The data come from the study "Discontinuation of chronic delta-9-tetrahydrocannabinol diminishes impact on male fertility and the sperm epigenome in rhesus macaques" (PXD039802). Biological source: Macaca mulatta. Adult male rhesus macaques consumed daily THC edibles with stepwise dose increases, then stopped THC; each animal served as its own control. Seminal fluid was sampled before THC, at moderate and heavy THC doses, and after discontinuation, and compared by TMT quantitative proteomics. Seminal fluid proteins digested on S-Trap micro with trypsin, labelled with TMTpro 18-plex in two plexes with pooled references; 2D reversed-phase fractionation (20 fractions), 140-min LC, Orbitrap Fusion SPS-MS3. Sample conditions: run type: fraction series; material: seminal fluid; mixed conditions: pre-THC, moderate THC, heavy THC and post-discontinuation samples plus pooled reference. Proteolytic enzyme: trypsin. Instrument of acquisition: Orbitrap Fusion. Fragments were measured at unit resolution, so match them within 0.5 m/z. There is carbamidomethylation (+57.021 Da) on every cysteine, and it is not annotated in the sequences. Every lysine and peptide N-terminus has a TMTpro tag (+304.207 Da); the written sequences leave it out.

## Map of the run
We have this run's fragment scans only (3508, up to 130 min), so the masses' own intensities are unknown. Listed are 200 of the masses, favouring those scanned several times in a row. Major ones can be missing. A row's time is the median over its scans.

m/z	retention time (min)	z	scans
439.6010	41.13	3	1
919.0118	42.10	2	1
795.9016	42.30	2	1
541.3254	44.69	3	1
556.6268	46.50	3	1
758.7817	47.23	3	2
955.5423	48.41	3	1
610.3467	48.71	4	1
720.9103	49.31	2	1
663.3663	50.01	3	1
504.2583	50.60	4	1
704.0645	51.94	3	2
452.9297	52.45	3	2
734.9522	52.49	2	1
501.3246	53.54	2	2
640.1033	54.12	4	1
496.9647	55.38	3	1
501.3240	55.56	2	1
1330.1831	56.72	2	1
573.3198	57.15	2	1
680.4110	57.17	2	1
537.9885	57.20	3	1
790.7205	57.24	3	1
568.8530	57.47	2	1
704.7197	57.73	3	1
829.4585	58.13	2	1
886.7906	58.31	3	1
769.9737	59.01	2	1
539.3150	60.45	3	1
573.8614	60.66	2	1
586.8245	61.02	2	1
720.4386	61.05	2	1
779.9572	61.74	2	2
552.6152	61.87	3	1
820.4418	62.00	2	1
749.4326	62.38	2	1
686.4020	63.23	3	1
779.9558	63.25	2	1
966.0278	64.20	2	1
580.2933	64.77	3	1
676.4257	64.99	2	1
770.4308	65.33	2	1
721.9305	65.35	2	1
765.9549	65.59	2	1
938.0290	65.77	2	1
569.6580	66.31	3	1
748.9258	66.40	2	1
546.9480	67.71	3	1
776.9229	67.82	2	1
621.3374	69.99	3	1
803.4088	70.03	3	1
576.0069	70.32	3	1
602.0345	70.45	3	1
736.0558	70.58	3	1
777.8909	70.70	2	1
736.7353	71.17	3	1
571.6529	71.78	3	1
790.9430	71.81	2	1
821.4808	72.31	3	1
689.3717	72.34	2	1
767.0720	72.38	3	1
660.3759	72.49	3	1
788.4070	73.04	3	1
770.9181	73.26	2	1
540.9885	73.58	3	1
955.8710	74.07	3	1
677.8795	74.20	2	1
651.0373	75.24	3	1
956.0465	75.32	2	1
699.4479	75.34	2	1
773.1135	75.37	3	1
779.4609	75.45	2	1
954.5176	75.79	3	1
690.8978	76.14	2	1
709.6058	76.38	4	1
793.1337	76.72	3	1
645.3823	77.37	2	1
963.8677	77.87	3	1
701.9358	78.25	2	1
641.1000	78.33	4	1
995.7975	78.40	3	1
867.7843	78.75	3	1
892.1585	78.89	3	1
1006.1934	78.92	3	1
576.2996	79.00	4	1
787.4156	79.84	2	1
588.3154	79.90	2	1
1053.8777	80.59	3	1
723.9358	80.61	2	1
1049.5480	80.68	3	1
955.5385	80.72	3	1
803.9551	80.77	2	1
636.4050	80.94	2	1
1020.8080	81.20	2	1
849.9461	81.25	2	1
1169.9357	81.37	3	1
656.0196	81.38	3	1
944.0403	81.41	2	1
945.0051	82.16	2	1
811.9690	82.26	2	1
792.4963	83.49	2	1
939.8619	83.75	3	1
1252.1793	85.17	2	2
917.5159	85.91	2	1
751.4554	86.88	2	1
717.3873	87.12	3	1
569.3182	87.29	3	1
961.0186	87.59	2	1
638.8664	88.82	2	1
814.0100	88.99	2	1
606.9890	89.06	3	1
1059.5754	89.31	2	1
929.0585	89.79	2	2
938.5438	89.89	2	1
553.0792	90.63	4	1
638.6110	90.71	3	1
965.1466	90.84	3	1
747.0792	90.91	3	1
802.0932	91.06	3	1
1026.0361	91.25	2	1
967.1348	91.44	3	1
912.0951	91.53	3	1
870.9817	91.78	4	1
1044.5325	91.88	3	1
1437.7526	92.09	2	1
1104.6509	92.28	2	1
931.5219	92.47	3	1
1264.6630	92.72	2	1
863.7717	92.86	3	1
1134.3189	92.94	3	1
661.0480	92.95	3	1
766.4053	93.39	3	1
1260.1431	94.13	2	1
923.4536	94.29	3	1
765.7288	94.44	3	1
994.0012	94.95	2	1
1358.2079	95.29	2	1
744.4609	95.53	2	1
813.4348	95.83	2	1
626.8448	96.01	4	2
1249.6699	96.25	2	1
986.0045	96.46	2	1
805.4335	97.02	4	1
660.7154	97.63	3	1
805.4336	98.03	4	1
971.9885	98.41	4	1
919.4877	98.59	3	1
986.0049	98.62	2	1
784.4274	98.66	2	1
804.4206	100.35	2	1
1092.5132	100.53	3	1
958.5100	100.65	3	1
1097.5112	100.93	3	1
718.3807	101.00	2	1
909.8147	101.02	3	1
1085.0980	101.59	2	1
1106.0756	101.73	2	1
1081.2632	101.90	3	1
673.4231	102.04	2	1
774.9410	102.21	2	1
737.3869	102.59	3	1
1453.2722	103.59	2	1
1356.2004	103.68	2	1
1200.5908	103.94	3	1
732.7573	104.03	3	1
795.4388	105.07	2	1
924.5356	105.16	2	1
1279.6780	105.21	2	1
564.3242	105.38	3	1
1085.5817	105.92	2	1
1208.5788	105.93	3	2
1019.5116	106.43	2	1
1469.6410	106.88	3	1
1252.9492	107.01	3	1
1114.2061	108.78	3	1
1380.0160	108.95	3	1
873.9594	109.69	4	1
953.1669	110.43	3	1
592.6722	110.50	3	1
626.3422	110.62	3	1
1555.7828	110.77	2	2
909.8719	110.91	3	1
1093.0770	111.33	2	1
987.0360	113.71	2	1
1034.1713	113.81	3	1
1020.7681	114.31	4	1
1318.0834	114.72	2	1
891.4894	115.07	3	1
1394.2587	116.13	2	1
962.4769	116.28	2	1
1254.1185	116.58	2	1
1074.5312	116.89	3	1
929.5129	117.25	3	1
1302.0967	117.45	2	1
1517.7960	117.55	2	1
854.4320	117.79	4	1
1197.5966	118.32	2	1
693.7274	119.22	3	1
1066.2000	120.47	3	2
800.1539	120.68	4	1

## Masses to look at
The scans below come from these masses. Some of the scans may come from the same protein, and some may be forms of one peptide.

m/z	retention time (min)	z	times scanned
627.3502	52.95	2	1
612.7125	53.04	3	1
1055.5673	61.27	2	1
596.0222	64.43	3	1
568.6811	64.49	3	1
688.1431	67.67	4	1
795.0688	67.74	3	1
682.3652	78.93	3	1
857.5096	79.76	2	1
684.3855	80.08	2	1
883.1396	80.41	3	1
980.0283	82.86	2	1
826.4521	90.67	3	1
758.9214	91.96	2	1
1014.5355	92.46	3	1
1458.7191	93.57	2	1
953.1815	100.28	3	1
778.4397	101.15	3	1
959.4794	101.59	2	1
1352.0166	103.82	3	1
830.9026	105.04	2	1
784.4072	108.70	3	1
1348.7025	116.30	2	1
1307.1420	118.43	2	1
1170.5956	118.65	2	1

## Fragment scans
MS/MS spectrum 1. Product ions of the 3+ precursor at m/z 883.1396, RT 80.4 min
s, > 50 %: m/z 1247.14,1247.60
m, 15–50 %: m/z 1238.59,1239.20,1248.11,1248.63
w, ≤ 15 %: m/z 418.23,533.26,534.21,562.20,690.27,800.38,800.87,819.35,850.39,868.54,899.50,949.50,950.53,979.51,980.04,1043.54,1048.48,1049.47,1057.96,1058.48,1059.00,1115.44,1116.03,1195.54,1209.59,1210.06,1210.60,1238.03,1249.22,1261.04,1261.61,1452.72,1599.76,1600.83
What each peak is:
y(5): 562.20
y(6): 690.27
y(7): 819.35
y(10): 1452.72
y(11): 1599.76
y(11) 2+: 800.38
y(13) 2+: 899.50
y(16) 2+: 1057.96
b(2): 533.26
b(5): 850.39
b(6): 949.50
b(7): 1048.48
b(8): 1195.54
b(12) 2+: 980.04
b(13) 2+: 1043.54
b(2) isotope: 534.21
b(6) isotope: 950.53
b(7) isotope: 1049.47
y(11) isotope: 1600.83
Peptide call: LDTSEVVFNSKEQGSWGR - high, 99%
Protein: Galectin (LOC114674161, A0A5F7Z7C8)

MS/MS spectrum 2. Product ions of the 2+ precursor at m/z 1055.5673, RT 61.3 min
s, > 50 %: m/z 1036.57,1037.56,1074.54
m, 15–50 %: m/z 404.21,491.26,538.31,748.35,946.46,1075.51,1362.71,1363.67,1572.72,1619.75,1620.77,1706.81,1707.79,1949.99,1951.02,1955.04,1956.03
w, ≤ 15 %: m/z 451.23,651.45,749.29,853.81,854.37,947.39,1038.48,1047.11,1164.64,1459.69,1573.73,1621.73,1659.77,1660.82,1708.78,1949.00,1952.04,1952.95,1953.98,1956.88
What each peak is:
y(1): 451.23
y(2): 538.31
y(3): 651.45
b(11): 1459.69
b(12): 1572.72
b(13): 1659.77
a(2): 491.26
b(12) isotope: 1573.73
b(13) isotope: 1660.82
Peptide call: TLGHSM[Oxidation]SHSSNISK - low, 50%
Protein: RING-type E3 ubiquitin transferase (MARCHF8, F6YPJ9), if the peptide is right

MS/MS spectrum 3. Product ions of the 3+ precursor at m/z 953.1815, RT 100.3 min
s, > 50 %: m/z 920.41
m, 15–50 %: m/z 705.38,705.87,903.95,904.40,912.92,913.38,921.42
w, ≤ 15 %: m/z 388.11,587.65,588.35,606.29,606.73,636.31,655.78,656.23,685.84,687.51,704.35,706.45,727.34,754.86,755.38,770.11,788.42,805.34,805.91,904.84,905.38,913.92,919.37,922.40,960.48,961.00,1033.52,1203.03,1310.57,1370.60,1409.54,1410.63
What each peak is:
y(5): 920.41
y(6): 1033.52
b(4): 704.35
b(8) 2+: 606.29
b(9): 1310.57
b(9) 2+: 655.78
b(10): 1409.54
b(10) 2+: 705.38
b(11) 2+: 754.86
b(14) 2+: 912.92
b(14)-H2O 2+: 903.95
b(15)-H2O 2+: 960.48
b(12) 2+ or y(4)-H2O: 805.34
y(5) isotope: 921.42
Peptide call: INTACFEAVVVTNTIPQEDK - fairly high, 90%
Protein: a variant or close relative of ribose-phosphate diphosphokinase (PRPS2, F6WLC9)

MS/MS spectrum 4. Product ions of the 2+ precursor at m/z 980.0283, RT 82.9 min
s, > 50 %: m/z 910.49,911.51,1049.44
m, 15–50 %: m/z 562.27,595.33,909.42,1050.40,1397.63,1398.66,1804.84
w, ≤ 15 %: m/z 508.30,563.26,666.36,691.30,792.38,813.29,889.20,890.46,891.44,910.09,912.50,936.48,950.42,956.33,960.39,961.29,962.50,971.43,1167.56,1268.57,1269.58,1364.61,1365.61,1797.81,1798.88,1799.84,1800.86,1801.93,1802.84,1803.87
What each peak is:
y(2): 508.30
y(3): 595.33
y(4): 666.36
y(5): 813.29
y(6): 910.49
y(8): 1167.56
y(9): 1268.57
y(10): 1397.63
b(3): 562.27
b(4): 691.30
b(5): 792.38
b(7): 1049.44
b(10): 1364.61
b(6)-H2O: 960.39
a(6): 950.42
b(3) isotope: 563.26
y(6) isotope: 911.51
b(6)-H2O isotope: 961.29
b(7) isotope: 1050.40
y(9) isotope: 1269.58
b(10) isotope: 1365.61
y(10) isotope: 1398.66
Peptide call: AADETWAPFASGK - high, 99%
Protein: Transthyretin (TTR, A0A5F8AU90)

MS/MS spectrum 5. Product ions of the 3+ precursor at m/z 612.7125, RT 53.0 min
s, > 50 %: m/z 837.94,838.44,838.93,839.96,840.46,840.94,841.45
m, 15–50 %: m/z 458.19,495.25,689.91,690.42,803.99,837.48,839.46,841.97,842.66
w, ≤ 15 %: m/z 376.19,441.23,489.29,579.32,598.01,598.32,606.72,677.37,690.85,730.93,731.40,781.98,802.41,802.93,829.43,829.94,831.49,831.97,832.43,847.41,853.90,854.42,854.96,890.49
What each peak is:
y(4): 458.19
y(5): 890.49
y(6) 2+: 495.25
y(10) 2+: 730.93
b(1): 376.19
b(2): 489.29
b(5): 847.41
b(7) 2+: 689.91
b(9) 2+: 781.98
b(10) 2+: 831.49
y(4)-NH3: 441.23
b(5)-H2O: 829.43
precursor-H2O 3+: 606.72
Peptide call: AIQTEVKPSVR - fairly high, 90%
Protein: Endothelial lipase (LIPG, F6QUF1)

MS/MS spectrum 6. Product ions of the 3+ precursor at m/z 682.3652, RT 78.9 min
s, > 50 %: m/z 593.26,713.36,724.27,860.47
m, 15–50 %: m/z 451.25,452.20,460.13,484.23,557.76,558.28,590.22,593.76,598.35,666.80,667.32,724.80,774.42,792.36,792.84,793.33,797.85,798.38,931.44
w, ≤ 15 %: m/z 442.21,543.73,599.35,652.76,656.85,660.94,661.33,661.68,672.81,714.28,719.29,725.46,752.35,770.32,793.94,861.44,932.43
What each peak is:
y(1): 451.25
y(2): 598.35
y(3): 713.36
y(4): 860.47
y(5): 931.44
b(1): 442.21
b(6) 2+: 484.23
b(7) 2+: 557.76
b(8) 2+: 593.26
b(9) 2+: 666.80
b(10) 2+: 724.27
b(11) 2+: 797.85
y(2) isotope: 599.35
y(3) isotope: 714.28
y(4) isotope: 861.44
y(5) isotope: 932.43
Peptide call: HQNPDAFAFDFK - high, 99%
Protein: Contactin-associated protein-like 3 (LOC711939, A0A5F8AJF9)

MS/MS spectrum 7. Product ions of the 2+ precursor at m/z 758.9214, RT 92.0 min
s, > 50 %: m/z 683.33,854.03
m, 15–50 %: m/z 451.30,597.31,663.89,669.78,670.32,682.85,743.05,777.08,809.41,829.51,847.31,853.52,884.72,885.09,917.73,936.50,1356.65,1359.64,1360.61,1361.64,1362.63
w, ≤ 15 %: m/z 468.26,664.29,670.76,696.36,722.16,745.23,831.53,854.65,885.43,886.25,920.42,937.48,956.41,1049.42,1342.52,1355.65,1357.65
What each peak is:
y(8): 920.42
y(9): 1049.42
b(1): 468.26
b(2): 597.31
b(3): 696.36
b(4): 809.41
b(5): 956.41
b(9): 1342.52
Peptide call: YEVLFLGTDR - fairly high, 90%
Protein: Semaphorin 3F (SEMA3F, F7HC49)

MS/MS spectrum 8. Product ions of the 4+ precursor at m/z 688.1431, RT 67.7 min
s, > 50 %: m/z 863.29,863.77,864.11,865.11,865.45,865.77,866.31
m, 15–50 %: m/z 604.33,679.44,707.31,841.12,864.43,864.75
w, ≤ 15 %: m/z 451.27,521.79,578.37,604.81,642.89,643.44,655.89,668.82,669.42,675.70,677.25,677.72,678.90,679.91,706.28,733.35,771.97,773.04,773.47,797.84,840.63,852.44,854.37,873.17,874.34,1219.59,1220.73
What each peak is:
y(1): 451.27
y(7) 2+: 604.33
y(8) 2+: 668.82
y(9) 2+: 733.35
y(10) 2+: 797.84
y(11) 2+: 854.37
b(4) 2+: 521.79
b(5) 2+: 578.37
b(6) 2+: 642.89
b(7) 2+: 707.31
b(8) 2+: 771.97
b(9) 2+: 852.44
Peptide call: AKAYLEEECPETLRK - fairly high, 90%
Protein: Zinc-alpha-2-glycoprotein (AZGP1, F6YWS9)

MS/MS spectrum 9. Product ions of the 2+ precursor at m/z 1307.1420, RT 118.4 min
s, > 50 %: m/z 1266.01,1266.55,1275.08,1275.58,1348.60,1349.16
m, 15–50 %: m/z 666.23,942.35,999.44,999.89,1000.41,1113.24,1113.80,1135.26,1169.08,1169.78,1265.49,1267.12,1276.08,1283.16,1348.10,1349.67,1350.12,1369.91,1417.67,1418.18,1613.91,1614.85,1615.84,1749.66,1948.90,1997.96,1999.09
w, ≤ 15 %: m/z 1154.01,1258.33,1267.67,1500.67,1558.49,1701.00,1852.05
What each peak is:
y(13): 1558.49
b(3): 666.23
b(5): 942.35
Peptide call: VFDFELSNQDM[Oxidation]TTLLSYNR - low, 60%
Protein: aldose reductase (EGK_14153, A0A8J8XER5), if the peptide is right

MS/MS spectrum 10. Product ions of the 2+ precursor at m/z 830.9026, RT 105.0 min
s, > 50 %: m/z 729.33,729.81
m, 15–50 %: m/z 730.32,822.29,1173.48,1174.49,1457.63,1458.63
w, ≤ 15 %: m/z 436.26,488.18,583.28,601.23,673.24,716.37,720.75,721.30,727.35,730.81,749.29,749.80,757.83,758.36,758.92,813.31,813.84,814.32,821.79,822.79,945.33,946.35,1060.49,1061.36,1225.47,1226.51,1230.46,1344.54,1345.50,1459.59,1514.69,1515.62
What each peak is:
y(5): 488.18
y(6): 601.23
y(7): 716.37
y(12): 1225.47
b(1): 436.26
b(2): 583.28
b(4): 727.35
b(5): 814.32
b(6): 945.33
b(7): 1060.49
b(8): 1173.48
b(9): 1230.46
b(10): 1344.54
b(11): 1457.63
b(12): 1514.69
precursor-H2O 2+: 821.79
precursor-NH3 2+: 822.79
b(6) isotope: 946.35
b(8) isotope: 1174.49
y(12) isotope: 1226.51
b(10) isotope: 1345.50
b(11) isotope: 1458.63
b(12) isotope: 1515.62
Peptide call: MFGSSMDLGNLGQ - high, 99%
Protein: cAMP-dependent protein kinase type II-alpha regulatory subunit (PRKAR2A, F7HAK5)

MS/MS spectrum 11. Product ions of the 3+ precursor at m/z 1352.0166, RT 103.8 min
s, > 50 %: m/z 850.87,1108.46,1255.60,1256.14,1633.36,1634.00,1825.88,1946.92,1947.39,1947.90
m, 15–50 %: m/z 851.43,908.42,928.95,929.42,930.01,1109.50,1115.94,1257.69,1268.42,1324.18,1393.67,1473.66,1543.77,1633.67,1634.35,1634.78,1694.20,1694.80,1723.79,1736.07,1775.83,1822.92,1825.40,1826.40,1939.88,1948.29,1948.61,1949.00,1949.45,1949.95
What each peak is:
y(10): 1268.42
y(11) 2+: 850.87
y(16) 2+: 1115.94
y(19) 2+: 1257.69
y(29) 2+: 1694.20
y(30) 2+: 1775.83
y(31) 2+: 1825.88
b(7): 908.42
b(15): 1723.79
b(16): 1822.92
b(22) 2+: 1393.67
b(31) 2+: 1939.88
y(9) or b(9): 1108.46
y(23) 2+ or b(23) 2+: 1473.66
Peptide call: VVYGGGAAEISCALAVSQEADKCPTLEQYAMR selected as M+1 - medium, 80%
Protein: T-complex protein 1 subunit epsilon (CCT5, A0A1D5Q8I4), if the peptide is right

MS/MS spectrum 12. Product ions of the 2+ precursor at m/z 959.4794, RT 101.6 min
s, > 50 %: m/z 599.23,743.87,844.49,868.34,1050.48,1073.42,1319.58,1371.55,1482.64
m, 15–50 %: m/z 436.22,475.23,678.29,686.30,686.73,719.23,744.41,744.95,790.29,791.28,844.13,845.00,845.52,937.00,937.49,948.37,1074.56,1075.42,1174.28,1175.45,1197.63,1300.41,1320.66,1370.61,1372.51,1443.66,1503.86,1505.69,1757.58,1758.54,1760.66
What each peak is:
y(3): 475.23
y(8): 1050.48
y(11): 1319.58
y(12): 1482.64
b(1): 436.22
b(2): 599.23
b(5): 868.34
b(10): 1443.66
y(5)-H2O: 719.23
b(3)-H2O: 678.29
y(11) isotope: 1320.66
Peptide call: MYPGDVITFDNWR - fairly high, 90%
Protein: Gamma-butyrobetaine dioxygenase (BBOX1, F6YUX3)

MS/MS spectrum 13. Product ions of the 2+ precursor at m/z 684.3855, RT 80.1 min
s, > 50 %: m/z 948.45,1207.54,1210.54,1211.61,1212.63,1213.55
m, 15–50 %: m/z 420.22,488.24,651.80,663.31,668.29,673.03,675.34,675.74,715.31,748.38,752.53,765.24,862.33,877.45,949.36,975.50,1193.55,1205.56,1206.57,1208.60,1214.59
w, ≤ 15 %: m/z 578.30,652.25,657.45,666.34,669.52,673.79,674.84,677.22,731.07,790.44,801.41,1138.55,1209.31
What each peak is:
y(6): 677.22
y(7): 790.44
y(8): 877.45
y(9): 948.45
b(1): 420.22
b(3): 578.30
b(5): 748.38
b(6): 862.33
b(7): 975.50
b(9): 1193.55
y(4)-H2O: 488.24
a(4): 663.31
precursor-H2O 2+: 675.34
y(9) isotope: 949.36
Peptide call: DASLGNLFAR - high, 99%
Protein: FAM3 metabolism regulating signaling molecule C (FAM3C, A0A5K1U705)

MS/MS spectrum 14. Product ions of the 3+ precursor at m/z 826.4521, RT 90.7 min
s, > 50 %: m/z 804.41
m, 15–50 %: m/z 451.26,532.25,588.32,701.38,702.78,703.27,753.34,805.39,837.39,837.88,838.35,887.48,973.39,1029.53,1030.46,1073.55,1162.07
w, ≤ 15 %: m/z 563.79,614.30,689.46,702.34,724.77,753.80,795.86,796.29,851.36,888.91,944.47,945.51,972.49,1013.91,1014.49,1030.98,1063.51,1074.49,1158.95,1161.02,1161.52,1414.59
What each peak is:
y(1): 451.26
y(2): 588.32
y(3): 701.38
y(5): 887.48
y(6): 944.47
y(7): 1073.55
y(10) 2+: 724.77
y(11) 2+: 753.34
y(13) 2+: 837.88
y(17) 2+: 1030.98
b(4): 689.46
b(5): 804.41
b(7): 972.49
b(8): 1029.53
b(9) 2+: 563.79
b(11) 2+: 703.27
b(13) 2+: 795.86
b(15) 2+: 888.91
b(17) 2+: 1014.49
y(3) isotope: 702.34
b(5) isotope: 805.39
y(7) isotope: 1074.49
Peptide call: ITGLDPAGPMFEGADIHK - high, 99%
Protein: Endothelial lipase (LIPG, F6QUF1)

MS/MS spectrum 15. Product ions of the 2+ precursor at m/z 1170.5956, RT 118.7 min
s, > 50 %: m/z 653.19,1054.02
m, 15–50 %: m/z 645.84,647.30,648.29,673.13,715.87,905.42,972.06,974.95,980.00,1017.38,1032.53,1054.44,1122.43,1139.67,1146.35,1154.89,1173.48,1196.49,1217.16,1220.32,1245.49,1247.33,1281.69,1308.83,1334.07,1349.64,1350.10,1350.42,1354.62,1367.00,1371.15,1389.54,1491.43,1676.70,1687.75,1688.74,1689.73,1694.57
What each peak is:
y(5): 653.19
b(3): 647.30
b(6): 1032.53
b(12): 1687.75
y(11)-H2O 2+: 645.84
y(14)-NH3: 1676.70
b(12) isotope: 1688.74
Peptide call: NLDQEQLSQVLDAMFER - fairly high, 90%
Protein: cAMP-dependent protein kinase type II-alpha regulatory subunit (PRKAR2A, F7HAK5)

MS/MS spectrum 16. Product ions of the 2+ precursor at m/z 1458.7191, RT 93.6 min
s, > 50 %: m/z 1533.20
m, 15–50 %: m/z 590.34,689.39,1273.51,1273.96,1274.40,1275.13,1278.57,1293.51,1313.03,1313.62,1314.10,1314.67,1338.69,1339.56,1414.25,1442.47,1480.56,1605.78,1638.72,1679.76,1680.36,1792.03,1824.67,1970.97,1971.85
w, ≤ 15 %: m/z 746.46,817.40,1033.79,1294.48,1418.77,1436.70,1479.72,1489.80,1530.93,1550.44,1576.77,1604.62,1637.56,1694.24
What each peak is: none
Peptide call: none found

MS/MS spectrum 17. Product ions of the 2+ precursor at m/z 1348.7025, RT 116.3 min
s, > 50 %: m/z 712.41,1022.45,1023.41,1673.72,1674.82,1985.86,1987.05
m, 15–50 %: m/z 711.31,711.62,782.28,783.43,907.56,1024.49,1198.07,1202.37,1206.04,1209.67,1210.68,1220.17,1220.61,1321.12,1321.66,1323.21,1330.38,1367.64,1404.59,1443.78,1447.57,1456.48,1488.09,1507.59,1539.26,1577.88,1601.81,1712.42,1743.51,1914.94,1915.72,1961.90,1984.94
What each peak is: none
Peptide call: no reliable match

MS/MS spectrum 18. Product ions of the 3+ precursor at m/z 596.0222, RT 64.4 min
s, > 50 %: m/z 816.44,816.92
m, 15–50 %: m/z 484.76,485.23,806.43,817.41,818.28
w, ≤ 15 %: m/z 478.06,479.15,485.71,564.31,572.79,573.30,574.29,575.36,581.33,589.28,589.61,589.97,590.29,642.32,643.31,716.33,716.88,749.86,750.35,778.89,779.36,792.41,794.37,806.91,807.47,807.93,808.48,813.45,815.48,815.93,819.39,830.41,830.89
What each peak is:
y(6): 642.32
y(9) 2+: 484.76
b(5): 818.28
b(12) 2+: 749.86
b(13) 2+: 806.43
b(3)-H2O: 574.29
precursor-H2O 3+: 589.97
y(6) isotope: 643.31
b(5) isotope: 819.39
Peptide call: SSLPEGIRPGTVLR - fairly high, 90%
Protein: Galectin (LOC114674161, A0A5F7Z7C8)

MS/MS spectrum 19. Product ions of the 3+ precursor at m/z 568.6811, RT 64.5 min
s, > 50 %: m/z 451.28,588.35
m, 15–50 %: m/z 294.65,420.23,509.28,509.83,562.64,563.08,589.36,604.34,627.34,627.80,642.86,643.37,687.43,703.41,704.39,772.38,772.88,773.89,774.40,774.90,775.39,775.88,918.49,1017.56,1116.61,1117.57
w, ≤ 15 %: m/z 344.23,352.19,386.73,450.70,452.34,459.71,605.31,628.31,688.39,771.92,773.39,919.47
What each peak is: none
Peptide call: unknown

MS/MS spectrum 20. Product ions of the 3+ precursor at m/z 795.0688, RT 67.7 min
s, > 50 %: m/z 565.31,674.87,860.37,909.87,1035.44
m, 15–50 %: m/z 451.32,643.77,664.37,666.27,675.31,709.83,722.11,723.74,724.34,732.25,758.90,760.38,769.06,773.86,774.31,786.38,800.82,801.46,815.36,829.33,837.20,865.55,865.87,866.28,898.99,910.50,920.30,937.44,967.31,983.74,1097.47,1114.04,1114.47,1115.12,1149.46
What each peak is:
y(1): 451.32
y(2): 565.31
y(3): 664.37
y(5): 937.44
y(6): 1097.47
y(9) 2+: 674.87
y(10) 2+: 732.25
y(14) 2+: 983.74
b(5): 920.30
b(6): 1035.44
b(8): 1149.46
b(9) 2+: 643.77
b(10) 2+: 723.74
b(12) 2+: 860.37
b(13) 2+: 909.87
b(14) 2+: 967.31
Peptide call: ICLNDDGGHCCLVNK - high, 99%
Protein: Semaphorin 3F (SEMA3F, F7HC49)

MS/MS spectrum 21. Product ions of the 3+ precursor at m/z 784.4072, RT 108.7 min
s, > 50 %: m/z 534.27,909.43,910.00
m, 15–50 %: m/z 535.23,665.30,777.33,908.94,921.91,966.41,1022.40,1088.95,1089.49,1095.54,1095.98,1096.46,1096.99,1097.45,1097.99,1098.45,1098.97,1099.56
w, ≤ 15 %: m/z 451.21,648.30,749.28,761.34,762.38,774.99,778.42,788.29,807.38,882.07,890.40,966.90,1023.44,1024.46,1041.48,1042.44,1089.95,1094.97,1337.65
What each peak is:
y(4): 534.27
y(8): 1022.40
y(12) 2+: 788.29
y(14) 2+: 908.94
b(3): 648.30
b(4): 777.33
b(5): 890.40
b(8) 2+: 665.30
b(15) 2+: 1088.95
b(10)-H2O 2+: 761.34
b(4) isotope: 778.42
y(8) isotope: 1023.44
Peptide call: DDLELPWRPLYDMVER - high, 99%
Protein: Proteasome activator complex subunit 4 (PSME4, H9ET09)

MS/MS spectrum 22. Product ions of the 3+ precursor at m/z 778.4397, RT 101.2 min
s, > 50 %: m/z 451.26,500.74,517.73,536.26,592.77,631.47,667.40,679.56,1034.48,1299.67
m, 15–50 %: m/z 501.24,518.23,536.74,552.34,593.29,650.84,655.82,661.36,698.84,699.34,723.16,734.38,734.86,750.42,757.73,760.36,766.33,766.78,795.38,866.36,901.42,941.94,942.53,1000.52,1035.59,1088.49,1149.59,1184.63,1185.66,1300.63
What each peak is:
y(1): 451.26
y(2): 552.34
y(4): 795.38
y(5): 866.36
y(7): 1034.48
y(7) 2+: 517.73
y(8): 1149.59
b(5): 901.42
b(6): 1000.52
b(8): 1184.63
b(8) 2+: 592.77
b(9): 1299.67
b(9) 2+: 650.84
b(10) 2+: 699.34
b(11) 2+: 734.38
b(15) 2+: 941.94
y(3) or y(10) 2+: 667.40
y(7) isotope: 1035.59
b(8) isotope: 1185.66
b(9) isotope: 1300.63
Peptide call: EIPAWVALDPAAQN[Deamidated]TK - fairly high, 90%; EIPAWVALDPAAQ[Deamidated]NTK - very low, 5%
Protein: Zinc-alpha-2-glycoprotein (AZGP1, F6YWS9)

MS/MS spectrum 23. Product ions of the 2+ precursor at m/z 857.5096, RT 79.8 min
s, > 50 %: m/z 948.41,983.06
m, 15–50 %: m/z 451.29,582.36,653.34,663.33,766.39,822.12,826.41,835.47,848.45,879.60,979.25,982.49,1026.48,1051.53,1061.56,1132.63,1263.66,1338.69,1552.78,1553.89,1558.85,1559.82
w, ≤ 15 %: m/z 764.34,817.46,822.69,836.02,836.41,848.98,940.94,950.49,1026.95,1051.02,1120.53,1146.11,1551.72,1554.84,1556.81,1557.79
What each peak is:
y(1): 451.29
y(2): 582.36
y(3): 653.34
y(4): 766.39
y(5): 879.60
y(6): 950.49
y(7): 1051.53
y(10): 1338.69
b(4): 663.33
b(5): 764.34
b(6): 835.47
b(7): 948.41
b(8): 1061.56
b(9): 1132.63
b(10): 1263.66
b(6)-H2O: 817.46
precursor-H2O 2+: 848.45
Peptide call: AGTETAILAMK - high, 99%
Protein: UPAR/Ly6 domain-containing protein (EGK_10689, G7NM75)

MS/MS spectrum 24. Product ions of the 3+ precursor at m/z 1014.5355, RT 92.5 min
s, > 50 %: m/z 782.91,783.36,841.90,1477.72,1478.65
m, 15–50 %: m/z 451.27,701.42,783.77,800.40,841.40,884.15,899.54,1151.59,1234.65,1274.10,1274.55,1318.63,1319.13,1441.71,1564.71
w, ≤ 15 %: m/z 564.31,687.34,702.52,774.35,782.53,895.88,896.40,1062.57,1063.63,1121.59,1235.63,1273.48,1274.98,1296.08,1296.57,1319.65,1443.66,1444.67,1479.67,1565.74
What each peak is:
y(1): 451.27
y(2): 564.31
y(3): 701.42
y(7): 1151.59
y(11): 1564.71
y(11) 2+: 782.91
y(17) 2+: 1121.59
y(21) 2+: 1319.13
b(4): 687.34
b(5): 800.40
b(6): 899.54
b(7): 1062.57
b(9): 1234.65
b(11): 1477.72
b(21) 2+: 1296.08
y(11)-NH3 2+ or y(11)-H2O 2+: 774.35
y(13)-NH3 2+ or y(13)-H2O 2+: 895.88
y(3) isotope: 702.52
b(7) isotope: 1063.63
b(9) isotope: 1235.63
b(11) isotope: 1478.65
y(11) isotope: 1565.74
Peptide call: TPALIVYGDQDPMGQSSFEHLK - high, 99%
Protein: Putative protein-lysine deacylase ABHD14B (ABHD14B, A0A5F7ZH65)

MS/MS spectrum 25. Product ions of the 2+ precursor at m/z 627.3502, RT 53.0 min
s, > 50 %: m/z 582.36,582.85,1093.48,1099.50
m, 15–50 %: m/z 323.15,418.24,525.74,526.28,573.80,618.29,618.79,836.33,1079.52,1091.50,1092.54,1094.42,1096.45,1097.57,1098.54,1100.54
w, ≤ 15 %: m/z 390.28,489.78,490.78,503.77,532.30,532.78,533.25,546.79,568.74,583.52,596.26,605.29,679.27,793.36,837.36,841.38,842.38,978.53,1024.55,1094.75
What each peak is:
y(7): 836.33
b(1): 418.24
b(2): 532.30
b(3): 679.27
b(4): 793.36
b(6): 978.53
b(7): 1079.52
a(1): 390.28
precursor-H2O 2+: 618.29
y(7) isotope: 837.36
Peptide call: INFNNATR - high, 99%
Protein: Gamma-butyrobetaine dioxygenase (BBOX1, F6YUX3)

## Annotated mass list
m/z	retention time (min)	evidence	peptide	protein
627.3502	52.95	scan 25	INFNNATR	BBOX1
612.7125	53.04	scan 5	AIQTEVKPSVR	LIPG
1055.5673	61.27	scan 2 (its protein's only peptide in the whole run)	TLGHSM[Oxidation]SHSSNISK (uncertain)	MARCHF8, if the peptide is right (rests on one peptide)
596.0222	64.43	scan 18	SSLPEGIRPGTVLR	Galectin (A0A5F7Z7C8)
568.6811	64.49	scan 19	not assigned	-
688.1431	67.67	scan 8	AKAYLEEECPETLRK	AZGP1
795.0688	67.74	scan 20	ICLNDDGGHCCLVNK	SEMA3F
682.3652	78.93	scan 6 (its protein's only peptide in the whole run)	HQNPDAFAFDFK	Contactin-associated protein-like 3 (A0A5F8AJF9) (rests on one peptide)
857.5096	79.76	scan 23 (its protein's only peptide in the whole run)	AGTETAILAMK	UPAR/Ly6 domain-containing protein (G7NM75) (rests on one peptide)
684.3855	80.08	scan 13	DASLGNLFAR	FAM3C
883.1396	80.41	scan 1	LDTSEVVFNSKEQGSWGR	Galectin (A0A5F7Z7C8)
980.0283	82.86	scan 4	AADETWAPFASGK	TTR
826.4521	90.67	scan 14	ITGLDPAGPMFEGADIHK	LIPG
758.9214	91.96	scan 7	YEVLFLGTDR	SEMA3F
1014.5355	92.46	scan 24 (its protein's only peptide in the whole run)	TPALIVYGDQDPMGQSSFEHLK	ABHD14B (rests on one peptide)
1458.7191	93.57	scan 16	not assigned	-
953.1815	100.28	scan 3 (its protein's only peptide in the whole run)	INTACFEAVVVTNTIPQEDK	a variant or close relative of PRPS2 (rests on one peptide)
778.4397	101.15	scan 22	EIPAWVALDPAAQN[Deamidated]TK (site uncertain)	AZGP1
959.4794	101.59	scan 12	MYPGDVITFDNWR	BBOX1
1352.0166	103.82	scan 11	VVYGGGAAEISCALAVSQEADKCPTLEQYAMR selected as M+1 (uncertain)	CCT5, if the peptide is right
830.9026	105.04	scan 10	MFGSSMDLGNLGQ	PRKAR2A
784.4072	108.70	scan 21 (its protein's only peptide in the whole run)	DDLELPWRPLYDMVER	PSME4 (rests on one peptide)
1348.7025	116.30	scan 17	not assigned	-
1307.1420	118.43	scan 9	VFDFELSNQDM[Oxidation]TTLLSYNR (uncertain)	aldose reductase (A0A8J8XER5), if the peptide is right
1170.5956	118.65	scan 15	NLDQEQLSQVLDAMFER	PRKAR2A

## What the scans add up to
- Scans 1 and 18: 2 peptides of Galectin (LOC114674161, A0A5F7Z7C8). These scans cover residues 8-21 and 55-72 of its 136 residues.
- Scans 5 and 14: 2 peptides of Endothelial lipase (LIPG, F6QUF1). These scans cover residues 40-50 and 189-206 of its 500 residues.
- Scans 7 and 20: 2 peptides of Semaphorin 3F (SEMA3F, F7HC49). These scans cover residues 299-313 and 478-487 of its 785 residues.
- Scans 8 and 22: 2 peptides of Zinc-alpha-2-glycoprotein (AZGP1, F6YWS9). These scans cover residues 150-165 and 178-192 of its 322 residues.
- Scans 10 and 15: 2 peptides of cAMP-dependent protein kinase type II-alpha regulatory subunit (PRKAR2A, F7HAK5). These scans cover residues 142-158 and 392-404 of its 404 residues.
- Scans 12 and 25: 2 peptides of Gamma-butyrobetaine dioxygenase (BBOX1, F6YUX3). These scans cover residues 289-296 and 332-344 of its 387 residues.